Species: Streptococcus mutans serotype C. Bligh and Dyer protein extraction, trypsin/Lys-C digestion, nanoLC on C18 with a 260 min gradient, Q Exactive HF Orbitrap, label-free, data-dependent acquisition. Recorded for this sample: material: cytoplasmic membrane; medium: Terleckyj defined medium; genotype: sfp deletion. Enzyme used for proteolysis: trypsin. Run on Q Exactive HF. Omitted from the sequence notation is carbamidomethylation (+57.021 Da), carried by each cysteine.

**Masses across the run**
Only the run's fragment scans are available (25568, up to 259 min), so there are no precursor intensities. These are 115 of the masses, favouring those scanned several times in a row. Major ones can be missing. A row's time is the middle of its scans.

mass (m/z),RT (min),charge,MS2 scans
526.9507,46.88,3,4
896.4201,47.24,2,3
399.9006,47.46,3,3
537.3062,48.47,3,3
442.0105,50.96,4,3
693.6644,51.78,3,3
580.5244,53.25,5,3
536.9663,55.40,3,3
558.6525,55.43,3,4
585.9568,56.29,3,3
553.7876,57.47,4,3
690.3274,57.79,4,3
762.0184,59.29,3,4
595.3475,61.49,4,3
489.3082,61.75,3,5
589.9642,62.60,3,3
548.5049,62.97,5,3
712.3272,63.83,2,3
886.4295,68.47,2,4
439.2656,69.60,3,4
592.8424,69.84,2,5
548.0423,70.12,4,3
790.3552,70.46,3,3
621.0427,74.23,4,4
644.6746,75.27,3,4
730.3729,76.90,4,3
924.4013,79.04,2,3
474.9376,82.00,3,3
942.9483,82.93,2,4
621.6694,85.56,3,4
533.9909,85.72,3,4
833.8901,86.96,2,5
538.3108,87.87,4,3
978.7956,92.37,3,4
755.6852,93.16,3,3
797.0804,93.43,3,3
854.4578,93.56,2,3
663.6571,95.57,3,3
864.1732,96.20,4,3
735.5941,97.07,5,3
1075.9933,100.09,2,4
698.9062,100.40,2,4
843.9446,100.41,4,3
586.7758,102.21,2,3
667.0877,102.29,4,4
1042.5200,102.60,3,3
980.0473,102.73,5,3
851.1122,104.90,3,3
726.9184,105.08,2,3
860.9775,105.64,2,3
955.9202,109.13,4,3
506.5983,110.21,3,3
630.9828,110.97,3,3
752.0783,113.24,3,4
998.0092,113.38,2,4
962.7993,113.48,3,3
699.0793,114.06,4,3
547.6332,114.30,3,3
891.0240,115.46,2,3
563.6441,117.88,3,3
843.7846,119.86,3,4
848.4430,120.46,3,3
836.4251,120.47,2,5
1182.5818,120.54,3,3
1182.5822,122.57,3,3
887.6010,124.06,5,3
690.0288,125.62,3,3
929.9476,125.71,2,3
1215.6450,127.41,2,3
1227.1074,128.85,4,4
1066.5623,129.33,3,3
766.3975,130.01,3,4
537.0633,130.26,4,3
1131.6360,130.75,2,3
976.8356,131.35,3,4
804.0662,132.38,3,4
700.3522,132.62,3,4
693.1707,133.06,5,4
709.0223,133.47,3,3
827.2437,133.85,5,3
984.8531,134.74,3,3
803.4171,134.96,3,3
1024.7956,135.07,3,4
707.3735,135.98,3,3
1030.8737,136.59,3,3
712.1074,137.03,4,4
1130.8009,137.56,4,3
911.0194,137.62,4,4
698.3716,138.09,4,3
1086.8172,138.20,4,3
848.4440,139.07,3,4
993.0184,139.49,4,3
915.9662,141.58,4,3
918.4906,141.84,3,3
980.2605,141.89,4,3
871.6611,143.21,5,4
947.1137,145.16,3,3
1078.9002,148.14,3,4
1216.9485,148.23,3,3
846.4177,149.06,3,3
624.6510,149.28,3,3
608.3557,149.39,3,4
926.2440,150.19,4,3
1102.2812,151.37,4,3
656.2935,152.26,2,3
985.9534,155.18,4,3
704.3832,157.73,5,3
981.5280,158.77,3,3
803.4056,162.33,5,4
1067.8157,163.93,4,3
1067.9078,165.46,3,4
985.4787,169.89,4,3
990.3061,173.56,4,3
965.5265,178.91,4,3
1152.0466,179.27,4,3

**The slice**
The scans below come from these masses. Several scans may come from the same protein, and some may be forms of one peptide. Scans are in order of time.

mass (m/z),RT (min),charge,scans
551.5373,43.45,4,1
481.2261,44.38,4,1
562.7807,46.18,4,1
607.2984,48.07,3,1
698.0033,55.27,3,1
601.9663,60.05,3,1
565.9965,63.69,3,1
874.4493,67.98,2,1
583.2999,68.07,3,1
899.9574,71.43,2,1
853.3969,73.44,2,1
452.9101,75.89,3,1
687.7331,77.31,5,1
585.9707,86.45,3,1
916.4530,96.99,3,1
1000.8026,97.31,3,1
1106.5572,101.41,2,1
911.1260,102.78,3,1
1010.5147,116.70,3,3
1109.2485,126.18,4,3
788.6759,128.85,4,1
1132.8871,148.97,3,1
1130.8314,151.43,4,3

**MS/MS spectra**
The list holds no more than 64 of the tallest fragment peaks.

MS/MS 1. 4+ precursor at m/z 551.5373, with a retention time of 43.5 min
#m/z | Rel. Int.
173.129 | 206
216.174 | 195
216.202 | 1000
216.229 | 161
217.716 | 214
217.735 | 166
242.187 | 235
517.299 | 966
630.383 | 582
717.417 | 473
Best hit: IKVTTDQNHFSGGTSIEQLK [possible]
Source protein: DUF3862 domain-containing protein (SMU_1196c, Q8DTX1), if the peptide is right
Annotated peaks:
b_2: 242.187
y_4: 517.299
y_5: 630.383
y_6: 717.417

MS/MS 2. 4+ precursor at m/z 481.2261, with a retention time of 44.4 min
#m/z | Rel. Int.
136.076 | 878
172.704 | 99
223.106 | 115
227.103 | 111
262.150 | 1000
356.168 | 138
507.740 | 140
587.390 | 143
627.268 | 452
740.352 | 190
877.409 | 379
Best hit: YSNPEVAFHHISYDSR [probable]
Source protein: UDP-N-acetylmuramoyl-L-alanyl-D-glutamate--L-lysine ligase (murE, Q8DST2)
Annotated peaks:
Y immonium: 136.076
a_2: 223.106
y_2: 262.150
int. AFH: 356.168
y_8²⁺: 507.740
y_5: 627.268
y_6: 740.352
y_7: 877.409

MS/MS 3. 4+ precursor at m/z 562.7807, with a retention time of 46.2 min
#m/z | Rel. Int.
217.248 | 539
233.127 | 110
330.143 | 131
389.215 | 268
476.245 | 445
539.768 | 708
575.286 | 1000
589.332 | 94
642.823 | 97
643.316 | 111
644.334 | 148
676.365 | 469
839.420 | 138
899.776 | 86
Best hit: RLGLEEHENAYPYSLSGGQK [probable]
Source protein: Amino acid ABC transporter ATP-binding protein (IGS65_002405, A0AAX1K3Q5)
Annotated peaks:
int. SGGQ: 330.143
y_4: 389.215
y_5: 476.245
b_9²⁺: 539.768
b_10²⁺: 575.286
y_6: 589.332
y_12²⁺: 642.823
y_7: 676.365
y_8: 839.420

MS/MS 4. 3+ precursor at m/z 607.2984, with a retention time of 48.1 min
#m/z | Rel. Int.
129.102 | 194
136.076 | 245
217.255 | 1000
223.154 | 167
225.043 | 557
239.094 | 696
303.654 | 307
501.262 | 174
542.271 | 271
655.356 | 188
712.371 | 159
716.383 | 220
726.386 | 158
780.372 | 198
Best hit: HLYQLANEAPNQFM[Oxidation]K [probable]
Source protein: Amino acid permease (IGS65_001410, A0AAX1K3E6)
Annotated peaks:
y_1-H2O: 129.102
Y immonium: 136.076
a_2: 223.154
b_4: 542.271
b_5: 655.356
b_6: 726.386
y_6: 780.372

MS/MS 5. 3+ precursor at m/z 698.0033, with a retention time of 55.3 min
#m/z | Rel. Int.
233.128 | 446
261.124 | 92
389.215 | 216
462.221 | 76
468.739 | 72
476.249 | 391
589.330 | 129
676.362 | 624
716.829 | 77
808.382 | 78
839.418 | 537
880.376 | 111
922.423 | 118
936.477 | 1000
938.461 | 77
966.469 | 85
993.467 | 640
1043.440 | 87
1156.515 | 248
Compared with scan 3, the neutral mass is about 156.11 Da lighter. Shared peaks include that scan's y_4, y_5, y_6, y_7 and y_8.
Best hit: LGLEEHENAYPYSLSGGQK [confident]
Source protein: Amino acid ABC transporter ATP-binding protein (IGS65_002405, A0AAX1K3Q5)
Annotated peaks:
int. YP-CO: 233.128
int. YP: 261.124
y_4: 389.215
y_9²⁺: 468.739
y_5: 476.249
y_6: 589.330
y_7: 676.362
b_7: 808.382
y_8: 839.418
b_8: 922.423
y_9: 936.477
b_9: 993.467
b_10: 1156.515

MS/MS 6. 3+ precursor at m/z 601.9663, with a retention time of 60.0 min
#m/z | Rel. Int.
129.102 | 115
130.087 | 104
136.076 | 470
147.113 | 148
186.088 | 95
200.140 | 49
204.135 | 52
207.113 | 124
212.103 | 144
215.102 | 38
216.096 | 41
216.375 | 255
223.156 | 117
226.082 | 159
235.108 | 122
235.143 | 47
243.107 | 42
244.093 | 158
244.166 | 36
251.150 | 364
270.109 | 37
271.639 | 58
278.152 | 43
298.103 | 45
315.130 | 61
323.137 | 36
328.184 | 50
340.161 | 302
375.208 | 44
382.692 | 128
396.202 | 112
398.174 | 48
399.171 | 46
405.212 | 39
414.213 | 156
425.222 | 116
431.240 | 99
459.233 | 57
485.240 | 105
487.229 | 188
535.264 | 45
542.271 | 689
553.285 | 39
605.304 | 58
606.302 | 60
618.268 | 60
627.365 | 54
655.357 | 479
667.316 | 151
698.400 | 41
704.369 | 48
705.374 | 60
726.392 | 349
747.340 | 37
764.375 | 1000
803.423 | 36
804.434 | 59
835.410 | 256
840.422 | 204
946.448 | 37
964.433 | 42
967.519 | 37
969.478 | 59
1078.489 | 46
Against scan 4, this peptide measures about 16.00 Da lighter. The peaks in common include scan 4's b_4, b_5 and b_6. Shifted by that mass: that scan's y_6 to 764.375.
Best hit: HLYQLANEAPNQFMK [confident]
Source protein: Amino acid permease (IGS65_001410, A0AAX1K3E6)
Annotated peaks:
y_1-H2O: 129.102
y_1-NH3: 130.087
Y immonium: 136.076
y_1: 147.113
int. AN: 186.088
int. PN: 212.103
int. NE-CO: 216.096
a_2: 223.156
int. NE-H2O: 226.082
int. NQ: 243.107
int. NE: 244.093
b_2: 251.150
b_4²⁺: 271.639
y_2: 278.152
int. ANE: 315.130
b_5²⁺: 328.184
int. PNQ: 340.161
y_6²⁺: 382.692
b_3-H2O: 396.202
int. LYQ: 405.212
b_3: 414.213
y_3: 425.222
b_8²⁺: 485.240
int. PNQF: 487.229
b_4: 542.271
y_4: 553.285
int. PNQFM: 618.268
a_5: 627.365
b_5: 655.357
y_5: 667.316
a_6: 698.400
b_6: 726.392
y_6-NH3: 747.340
y_6: 764.375
y_7: 835.410
y_8-H2O: 946.448
b_8: 969.478
y_9: 1078.489

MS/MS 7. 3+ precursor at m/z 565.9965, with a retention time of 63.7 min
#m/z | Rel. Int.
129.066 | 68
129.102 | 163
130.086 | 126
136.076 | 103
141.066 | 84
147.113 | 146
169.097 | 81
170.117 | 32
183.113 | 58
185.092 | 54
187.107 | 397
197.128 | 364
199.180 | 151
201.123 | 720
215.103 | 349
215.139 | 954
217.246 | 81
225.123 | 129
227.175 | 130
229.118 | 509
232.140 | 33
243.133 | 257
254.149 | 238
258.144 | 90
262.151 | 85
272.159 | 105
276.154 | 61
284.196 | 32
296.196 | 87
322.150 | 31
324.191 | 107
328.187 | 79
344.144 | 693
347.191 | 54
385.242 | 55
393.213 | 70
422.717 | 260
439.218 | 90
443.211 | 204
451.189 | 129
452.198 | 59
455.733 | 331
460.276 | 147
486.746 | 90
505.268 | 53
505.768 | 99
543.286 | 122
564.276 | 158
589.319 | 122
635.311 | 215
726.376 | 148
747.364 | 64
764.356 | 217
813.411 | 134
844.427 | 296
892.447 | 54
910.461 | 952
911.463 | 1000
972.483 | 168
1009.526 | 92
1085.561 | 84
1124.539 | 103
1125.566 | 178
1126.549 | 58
Best hit: GTLILILGAPGNKGESR [probable]
Source protein: UDP-N-acetylmuramoyl-L-alanyl-D-glutamate--L-lysine ligase (murE, Q8DST2)
Annotated peaks:
b_2-H2O: 141.066
b_3-H2O: 254.149
y_2: 262.151
b_3: 272.159
b_4: 385.242
y_8²⁺: 422.717
y_10²⁺: 486.746
y_11²⁺: 543.286
y_7: 747.364
y_8: 844.427
y_10: 972.483
y_11: 1085.561
Further peaks fit a co-eluting peptide: ELVDIDVPSHELAEK, charge 3, m/z 565.29; its peaks: y_1 147.113, b_2 243.133, y_2 276.154, y_3 347.191, y_4 460.276, y_5 589.319, y_6 726.376, y_7 813.411, y_8 910.461, y_9 1009.526

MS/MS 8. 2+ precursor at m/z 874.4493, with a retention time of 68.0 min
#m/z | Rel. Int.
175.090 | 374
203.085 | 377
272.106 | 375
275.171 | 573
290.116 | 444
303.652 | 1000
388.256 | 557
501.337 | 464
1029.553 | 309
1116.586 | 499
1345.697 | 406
Best hit: AMSLTQSENDAVIIAGK [confident]
Source protein: UDP-N-acetylmuramoyl-L-alanyl-D-glutamate--L-lysine ligase (murE, Q8DST2)
Annotated peaks:
a_2: 175.090
b_2: 203.085
b_3-H2O: 272.106
y_3: 275.171
b_3: 290.116
y_4: 388.256
y_5: 501.337
y_10: 1029.553
y_11: 1116.586
y_13: 1345.697

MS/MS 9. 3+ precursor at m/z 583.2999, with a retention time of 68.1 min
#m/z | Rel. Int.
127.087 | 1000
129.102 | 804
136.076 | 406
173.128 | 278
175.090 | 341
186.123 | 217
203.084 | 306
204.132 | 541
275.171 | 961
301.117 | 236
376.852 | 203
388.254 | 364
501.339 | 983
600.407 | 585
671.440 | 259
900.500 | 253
The same neutral mass as scan 8, at another charge and at about the same time. The peaks in common include scan 8's b_2, y_3, y_4 and y_5.
Best hit: AMSLTQSENDAVIIAGK [confident]
Source protein: UDP-N-acetylmuramoyl-L-alanyl-D-glutamate--L-lysine ligase (murE, Q8DST2)
Annotated peaks:
y_1-H2O: 129.102
a_2: 175.090
y_2-H2O: 186.123
b_2: 203.084
y_2: 204.132
y_3: 275.171
y_4: 388.254
y_5: 501.339
y_6: 600.407
y_7: 671.440
y_9: 900.500

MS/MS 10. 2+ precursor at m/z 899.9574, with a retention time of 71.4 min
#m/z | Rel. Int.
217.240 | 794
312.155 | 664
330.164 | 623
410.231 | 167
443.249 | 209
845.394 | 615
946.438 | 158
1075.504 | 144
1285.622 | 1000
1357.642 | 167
Best hit: DTLLAPIETPEDQQTK [probable]
Source protein: Penicillin-binding protein PBP2X (pbp2x, A0AAX1K0V7)
Annotated peaks:
b_3-H2O: 312.155
b_3: 330.164
b_4: 443.249
y_7: 845.394
y_8: 946.438
y_9: 1075.504
y_11: 1285.622

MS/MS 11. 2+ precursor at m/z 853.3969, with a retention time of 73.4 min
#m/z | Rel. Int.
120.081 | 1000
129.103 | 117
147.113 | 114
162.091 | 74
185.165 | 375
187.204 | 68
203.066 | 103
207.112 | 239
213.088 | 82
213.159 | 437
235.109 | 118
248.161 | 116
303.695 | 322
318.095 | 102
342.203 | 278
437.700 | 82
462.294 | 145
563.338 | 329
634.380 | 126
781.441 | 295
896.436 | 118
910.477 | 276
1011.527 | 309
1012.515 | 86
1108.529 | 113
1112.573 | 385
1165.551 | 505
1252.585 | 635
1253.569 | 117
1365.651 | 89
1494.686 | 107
Best hit: FSDDETTEFATTLTK [confident]
Source protein: Aspartyl/glutamyl-tRNA(Asn/Gln) amidotransferase subunit C (gatC, Q8DSG4)
Annotated peaks:
F immonium: 120.081
y_1-H2O: 129.103
y_1: 147.113
int. SD: 203.066
a_2: 207.112
b_2: 235.109
y_2: 248.161
int. SDD: 318.095
y_4: 462.294
y_5: 563.338
y_6: 634.380
y_7: 781.441
y_8: 910.477
y_9: 1011.527
y_10: 1112.573

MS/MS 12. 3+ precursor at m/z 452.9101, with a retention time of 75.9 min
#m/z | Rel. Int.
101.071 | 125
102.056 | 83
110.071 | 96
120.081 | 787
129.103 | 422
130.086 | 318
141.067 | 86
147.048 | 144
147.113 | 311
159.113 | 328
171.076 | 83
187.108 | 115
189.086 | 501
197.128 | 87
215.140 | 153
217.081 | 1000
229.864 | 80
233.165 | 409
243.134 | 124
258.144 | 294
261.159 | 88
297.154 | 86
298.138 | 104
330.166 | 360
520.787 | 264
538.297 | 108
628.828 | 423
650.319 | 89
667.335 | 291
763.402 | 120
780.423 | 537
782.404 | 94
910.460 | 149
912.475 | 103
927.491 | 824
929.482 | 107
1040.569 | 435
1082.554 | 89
Best hit: no peptide assigned

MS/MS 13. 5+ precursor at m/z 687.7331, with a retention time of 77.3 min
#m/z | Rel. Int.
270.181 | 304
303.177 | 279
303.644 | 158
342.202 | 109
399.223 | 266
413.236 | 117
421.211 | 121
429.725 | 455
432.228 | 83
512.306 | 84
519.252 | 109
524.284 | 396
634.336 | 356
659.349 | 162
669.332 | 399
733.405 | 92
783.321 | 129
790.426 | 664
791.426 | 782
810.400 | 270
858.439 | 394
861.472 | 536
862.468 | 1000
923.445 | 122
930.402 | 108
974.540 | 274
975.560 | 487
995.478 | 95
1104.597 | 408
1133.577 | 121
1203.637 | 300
Best hit: VTTDQNHFSGGTSIEQLKQWFGDPNKSEQR [possible]
Source protein: DUF3862 domain-containing protein (SMU_1196c, Q8DTX1), if the peptide is right
Annotated peaks:
y_2: 303.177
y_7-NH3²⁺: 421.211
y_7²⁺: 429.725
y_4: 519.252
y_13²⁺: 810.400
y_7: 858.439
Further peaks fit a co-eluting peptide: AVVELAGVADITSK, charge 2, m/z 686.89; its peaks: b_3 270.181, b_4 399.223, b_5 512.306, y_6 634.336, y_7 733.405, y_8 790.426, y_9 861.472

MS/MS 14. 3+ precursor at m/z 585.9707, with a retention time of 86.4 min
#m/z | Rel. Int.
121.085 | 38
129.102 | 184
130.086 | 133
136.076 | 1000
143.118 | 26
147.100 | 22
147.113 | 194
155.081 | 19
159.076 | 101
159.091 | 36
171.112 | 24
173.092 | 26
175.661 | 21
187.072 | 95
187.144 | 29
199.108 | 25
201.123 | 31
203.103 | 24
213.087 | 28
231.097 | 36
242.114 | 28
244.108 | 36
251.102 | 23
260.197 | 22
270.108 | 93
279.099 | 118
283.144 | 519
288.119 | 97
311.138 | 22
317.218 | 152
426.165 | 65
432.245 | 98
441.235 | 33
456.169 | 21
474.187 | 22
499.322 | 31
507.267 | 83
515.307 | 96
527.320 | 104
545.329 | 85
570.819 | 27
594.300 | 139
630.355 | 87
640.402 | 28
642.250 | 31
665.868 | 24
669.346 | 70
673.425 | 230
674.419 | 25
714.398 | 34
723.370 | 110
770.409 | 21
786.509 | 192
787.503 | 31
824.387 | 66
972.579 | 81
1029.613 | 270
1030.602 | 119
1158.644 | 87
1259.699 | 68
Best hit: FYDATEGWIKIDGIK [confident]
Source protein: ABC transporter, ATP-binding protein (SMU_922, Q8DUK5)
Annotated peaks:
y_1-H2O: 129.102
y_1-NH3: 130.086
Y immonium: 136.076
int. GI-CO: 143.118
y_1: 147.113
int. AT-H2O: 155.081
int. DA-CO: 159.076
W immonium: 159.091
int. GI: 171.112
int. AT: 173.092
int. DA: 187.072
int. TE-CO: 203.103
int. TE-H2O: 213.087
int. TE: 231.097
int. GW: 244.108
int. YD-CO: 251.102
y_2: 260.197
int. DAT-H2O: 270.108
int. YD: 279.099
a_2: 283.144
int. DAT: 288.119
b_2: 311.138
y_3: 317.218
b_3: 426.165
y_4: 432.245
y_9²⁺: 515.307
y_5-H2O: 527.320
y_5: 545.329
y_10-H2O²⁺: 570.819
y_11²⁺: 630.355
y_12²⁺: 665.868
y_6: 673.425
y_7: 786.509
y_8: 972.579
y_9: 1029.613
y_10: 1158.644
y_11: 1259.699

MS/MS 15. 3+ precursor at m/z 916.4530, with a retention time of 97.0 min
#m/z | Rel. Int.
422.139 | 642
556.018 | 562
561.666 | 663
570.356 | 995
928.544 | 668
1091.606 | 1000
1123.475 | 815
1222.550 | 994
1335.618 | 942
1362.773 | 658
Best hit: QYM[Oxidation]VTVGTDPNYGTLYSASLGGPVIK [possible]
Source protein: Penicillin-binding protein PBP2X (pbp2x, A0AAX1K0V7), if the peptide is right
Annotated peaks:
b_3-NH3: 422.139
y_6: 570.356
y_10: 928.544
y_11: 1091.606
b_11: 1222.550
y_14: 1362.773

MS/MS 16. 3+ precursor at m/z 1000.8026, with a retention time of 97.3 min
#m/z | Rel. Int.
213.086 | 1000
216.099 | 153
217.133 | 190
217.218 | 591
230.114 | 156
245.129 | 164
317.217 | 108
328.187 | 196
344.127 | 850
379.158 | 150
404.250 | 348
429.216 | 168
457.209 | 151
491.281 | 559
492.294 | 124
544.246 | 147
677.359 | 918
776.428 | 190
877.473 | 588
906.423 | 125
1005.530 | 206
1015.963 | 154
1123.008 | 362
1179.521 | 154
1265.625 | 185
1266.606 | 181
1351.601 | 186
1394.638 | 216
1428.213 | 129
Best hit: LGEPDVLSQSM[Oxidation]SSDKEEM[Oxidation]QTVWSSGIK [probable]
Source protein: DUF3862 domain-containing protein (SMU_1196c, Q8DTX1)
Annotated peaks:
y_3: 317.217
int. DVL: 328.187
y_4: 404.250
y_5: 491.281
y_6: 677.359
y_7: 776.428
y_8: 877.473
y_9: 1005.530

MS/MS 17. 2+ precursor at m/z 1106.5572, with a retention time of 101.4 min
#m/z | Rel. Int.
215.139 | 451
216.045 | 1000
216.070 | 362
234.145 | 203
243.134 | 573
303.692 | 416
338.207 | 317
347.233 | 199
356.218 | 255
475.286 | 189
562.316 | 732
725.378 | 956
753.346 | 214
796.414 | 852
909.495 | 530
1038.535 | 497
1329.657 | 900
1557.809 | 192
Best hit: ELLANNDIYQEIAYSQLSK [confident]
Source protein: ABC transporter, ATP-binding protein (SMU_922, Q8DUK5)
Annotated peaks:
a_2: 215.139
y_2: 234.145
b_2: 243.134
b_3-H2O: 338.207
y_3: 347.233
b_3: 356.218
y_4: 475.286
y_5: 562.316
y_6: 725.378
b_7-NH3: 753.346
y_7: 796.414
y_8: 909.495
y_9: 1038.535
y_11: 1329.657

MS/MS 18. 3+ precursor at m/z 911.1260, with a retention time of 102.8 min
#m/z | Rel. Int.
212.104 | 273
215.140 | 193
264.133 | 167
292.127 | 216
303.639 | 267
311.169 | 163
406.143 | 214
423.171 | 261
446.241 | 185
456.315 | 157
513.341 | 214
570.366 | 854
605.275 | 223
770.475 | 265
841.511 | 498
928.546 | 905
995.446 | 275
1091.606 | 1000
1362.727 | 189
Best hit: QYMVTVGTDPNYGTLYSASLGGPVIK [probable]
Source protein: Penicillin-binding protein PBP2X (pbp2x, A0AAX1K0V7)
Annotated peaks:
int. PN: 212.104
int. TL: 215.140
a_2: 264.133
b_2: 292.127
int. GGPV: 311.169
b_3-NH3: 406.143
b_3: 423.171
y_4: 456.315
y_5: 513.341
y_6: 570.366
b_5-H2O: 605.275
y_8: 770.475
y_9: 841.511
y_10: 928.546
b_9: 995.446
y_11: 1091.606

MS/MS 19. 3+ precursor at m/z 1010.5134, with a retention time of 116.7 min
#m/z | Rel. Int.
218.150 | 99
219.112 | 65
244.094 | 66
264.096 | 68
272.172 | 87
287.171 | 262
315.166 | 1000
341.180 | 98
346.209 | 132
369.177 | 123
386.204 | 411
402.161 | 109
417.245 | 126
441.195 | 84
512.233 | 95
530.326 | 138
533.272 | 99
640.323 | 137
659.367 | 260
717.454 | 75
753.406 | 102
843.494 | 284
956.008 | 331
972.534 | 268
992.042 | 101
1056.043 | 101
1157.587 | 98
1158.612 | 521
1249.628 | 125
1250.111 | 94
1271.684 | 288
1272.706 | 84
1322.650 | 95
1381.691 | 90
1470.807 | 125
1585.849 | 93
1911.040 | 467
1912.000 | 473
Best hit: SNIAFGQSDQAPLDDAKIWEALELAQAK [confident]
Source protein: ABC transporter, ATP-binding protein (SMU_922, Q8DUK5)
Annotated peaks:
y_2: 218.150
int. AF: 219.112
int. DQ: 244.094
a_3: 287.171
b_3: 315.166
y_3: 346.209
b_4-NH3: 369.177
b_4: 386.204
int. SDQA: 402.161
y_4: 417.245
int. PLDD: 441.195
int. PLDDA: 512.233
y_5: 530.326
b_5: 533.272
y_6: 659.367
y_8: 843.494
y_17²⁺: 956.008
y_9: 972.534
y_10: 1158.612
y_11: 1271.684
y_24²⁺: 1322.650
y_13: 1470.807
y_14: 1585.849
y_17: 1911.040

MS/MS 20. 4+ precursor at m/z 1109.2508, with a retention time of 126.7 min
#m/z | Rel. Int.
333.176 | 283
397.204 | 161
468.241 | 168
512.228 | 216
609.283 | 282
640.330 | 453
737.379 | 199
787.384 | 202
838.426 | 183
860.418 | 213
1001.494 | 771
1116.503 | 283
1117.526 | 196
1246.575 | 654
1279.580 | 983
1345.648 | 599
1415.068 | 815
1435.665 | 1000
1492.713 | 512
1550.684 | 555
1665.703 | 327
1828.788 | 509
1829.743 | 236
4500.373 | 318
Best hit: unassigned

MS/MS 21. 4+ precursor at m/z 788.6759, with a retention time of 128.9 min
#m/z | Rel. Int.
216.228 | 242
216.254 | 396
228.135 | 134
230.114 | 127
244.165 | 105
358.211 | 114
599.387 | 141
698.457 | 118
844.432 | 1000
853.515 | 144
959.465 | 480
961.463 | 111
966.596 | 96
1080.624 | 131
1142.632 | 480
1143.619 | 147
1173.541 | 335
Best hit: LGITQIVVTHDMQFAQNISDEIVKINPK [possible]
Source protein: Amino acid ABC transporter ATP-binding protein (IGS65_002405, A0AAX1K3Q5), if the peptide is right
Annotated peaks:
y_2: 244.165
y_3: 358.211
y_5: 599.387
y_6: 698.457
y_10: 1142.632
Further peaks fit a co-eluting peptide: LNLKLDGVINIDVDPACLVER, charge 3, m/z 789.43; its peaks: b_2 228.135, y_7 844.432, b_8 853.515, y_8 959.465, b_9 966.596

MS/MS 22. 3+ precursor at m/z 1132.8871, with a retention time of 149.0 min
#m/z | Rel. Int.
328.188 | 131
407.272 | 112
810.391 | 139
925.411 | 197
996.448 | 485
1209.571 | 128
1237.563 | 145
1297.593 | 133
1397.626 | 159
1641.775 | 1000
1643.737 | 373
Best hit: IVDMVELLNEVDTQGVPFTSNVADNINYMR [possible]
Source protein: Aspartyl/glutamyl-tRNA(Asn/Gln) amidotransferase subunit C (gatC, Q8DSG4), if the peptide is right
Annotated peaks:
b_3: 328.188
y_6: 810.391
y_7: 925.411
y_8: 996.448
y_10: 1209.571
y_12: 1397.626
y_14: 1641.775

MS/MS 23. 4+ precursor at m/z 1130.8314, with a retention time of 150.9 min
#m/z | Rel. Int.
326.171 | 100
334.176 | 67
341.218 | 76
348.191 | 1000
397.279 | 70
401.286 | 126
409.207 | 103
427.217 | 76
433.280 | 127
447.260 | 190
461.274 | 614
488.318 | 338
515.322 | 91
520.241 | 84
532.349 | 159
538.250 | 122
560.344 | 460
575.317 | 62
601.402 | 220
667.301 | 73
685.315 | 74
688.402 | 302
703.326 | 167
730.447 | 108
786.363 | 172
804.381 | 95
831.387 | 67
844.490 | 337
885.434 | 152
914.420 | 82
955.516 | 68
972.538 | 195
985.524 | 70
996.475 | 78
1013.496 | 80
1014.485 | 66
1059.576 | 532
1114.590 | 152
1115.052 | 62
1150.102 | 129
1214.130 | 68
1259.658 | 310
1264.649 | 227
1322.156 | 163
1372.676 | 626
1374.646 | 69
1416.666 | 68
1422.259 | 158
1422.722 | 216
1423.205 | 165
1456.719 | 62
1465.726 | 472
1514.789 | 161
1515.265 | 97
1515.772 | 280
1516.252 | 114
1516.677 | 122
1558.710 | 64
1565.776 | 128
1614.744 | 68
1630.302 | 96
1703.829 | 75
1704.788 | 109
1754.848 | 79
Best hit: no confident match

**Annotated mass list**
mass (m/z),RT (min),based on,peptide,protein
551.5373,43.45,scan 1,IKVTTDQNHFSGGTSIEQLK (uncertain),"DUF3862 domain-containing protein (Q8DTX1), if the peptide is right"
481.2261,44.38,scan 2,YSNPEVAFHHISYDSR,murE
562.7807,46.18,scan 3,RLGLEEHENAYPYSLSGGQK,Amino acid ABC transporter ATP-binding protein (A0AAX1K3Q5)
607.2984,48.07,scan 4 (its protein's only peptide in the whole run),HLYQLANEAPNQFM[Oxidation]K,Amino acid permease (A0AAX1K3E6) (rests on one peptide)
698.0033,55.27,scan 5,LGLEEHENAYPYSLSGGQK,Amino acid ABC transporter ATP-binding protein (A0AAX1K3Q5)
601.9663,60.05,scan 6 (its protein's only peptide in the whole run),HLYQLANEAPNQFMK,Amino acid permease (A0AAX1K3E6) (rests on one peptide)
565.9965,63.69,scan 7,GTLILILGAPGNKGESR,murE
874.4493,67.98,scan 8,AMSLTQSENDAVIIAGK,murE
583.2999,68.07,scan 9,AMSLTQSENDAVIIAGK,murE
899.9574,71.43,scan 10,DTLLAPIETPEDQQTK,pbp2x
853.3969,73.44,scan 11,FSDDETTEFATTLTK,gatC
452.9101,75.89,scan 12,not assigned,-
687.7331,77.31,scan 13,VTTDQNHFSGGTSIEQLKQWFGDPNKSEQR (uncertain),"DUF3862 domain-containing protein (Q8DTX1), if the peptide is right"
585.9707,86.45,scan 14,FYDATEGWIKIDGIK,"ABC transporter, ATP-binding protein (Q8DUK5)"
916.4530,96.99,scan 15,QYM[Oxidation]VTVGTDPNYGTLYSASLGGPVIK (uncertain),"pbp2x, if the peptide is right"
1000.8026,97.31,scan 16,LGEPDVLSQSM[Oxidation]SSDKEEM[Oxidation]QTVWSSGIK,DUF3862 domain-containing protein (Q8DTX1)
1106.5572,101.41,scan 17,ELLANNDIYQEIAYSQLSK,"ABC transporter, ATP-binding protein (Q8DUK5)"
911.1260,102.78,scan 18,QYMVTVGTDPNYGTLYSASLGGPVIK,pbp2x
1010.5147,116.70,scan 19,SNIAFGQSDQAPLDDAKIWEALELAQAK,"ABC transporter, ATP-binding protein (Q8DUK5)"
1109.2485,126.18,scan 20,not assigned,-
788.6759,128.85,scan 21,LGITQIVVTHDMQFAQNISDEIVKINPK (uncertain),"Amino acid ABC transporter ATP-binding protein (A0AAX1K3Q5), if the peptide is right"
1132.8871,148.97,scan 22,IVDMVELLNEVDTQGVPFTSNVADNINYMR (uncertain),"gatC, if the peptide is right"
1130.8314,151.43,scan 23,not assigned,-

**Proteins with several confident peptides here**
- Scans 2, 7, 8 and 9: 3 peptides of UDP-N-acetylmuramoyl-L-alanyl-D-glutamate--L-lysine ligase (murE, Q8DST2). These scans cover residues 30-45, 369-385 and 441-457 of its 483 residues.
- Scans 3 and 5: 2 peptides of Amino acid ABC transporter ATP-binding protein (IGS65_002405, A0AAX1K3Q5). These scans cover residues 120-139 of its 209 residues. Scan 21 may belong here too.
- Scans 10 and 18: 2 peptides of Penicillin-binding protein PBP2X (pbp2x, A0AAX1K0V7). These scans cover residues 515-540 and 618-633 of its 749 residues. Scan 15 may belong here too.
- Scans 14, 17 and 19: 3 peptides of ABC transporter, ATP-binding protein (SMU_922, Q8DUK5). These scans cover residues 401-415, 444-471 and 575-593 of its 600 residues.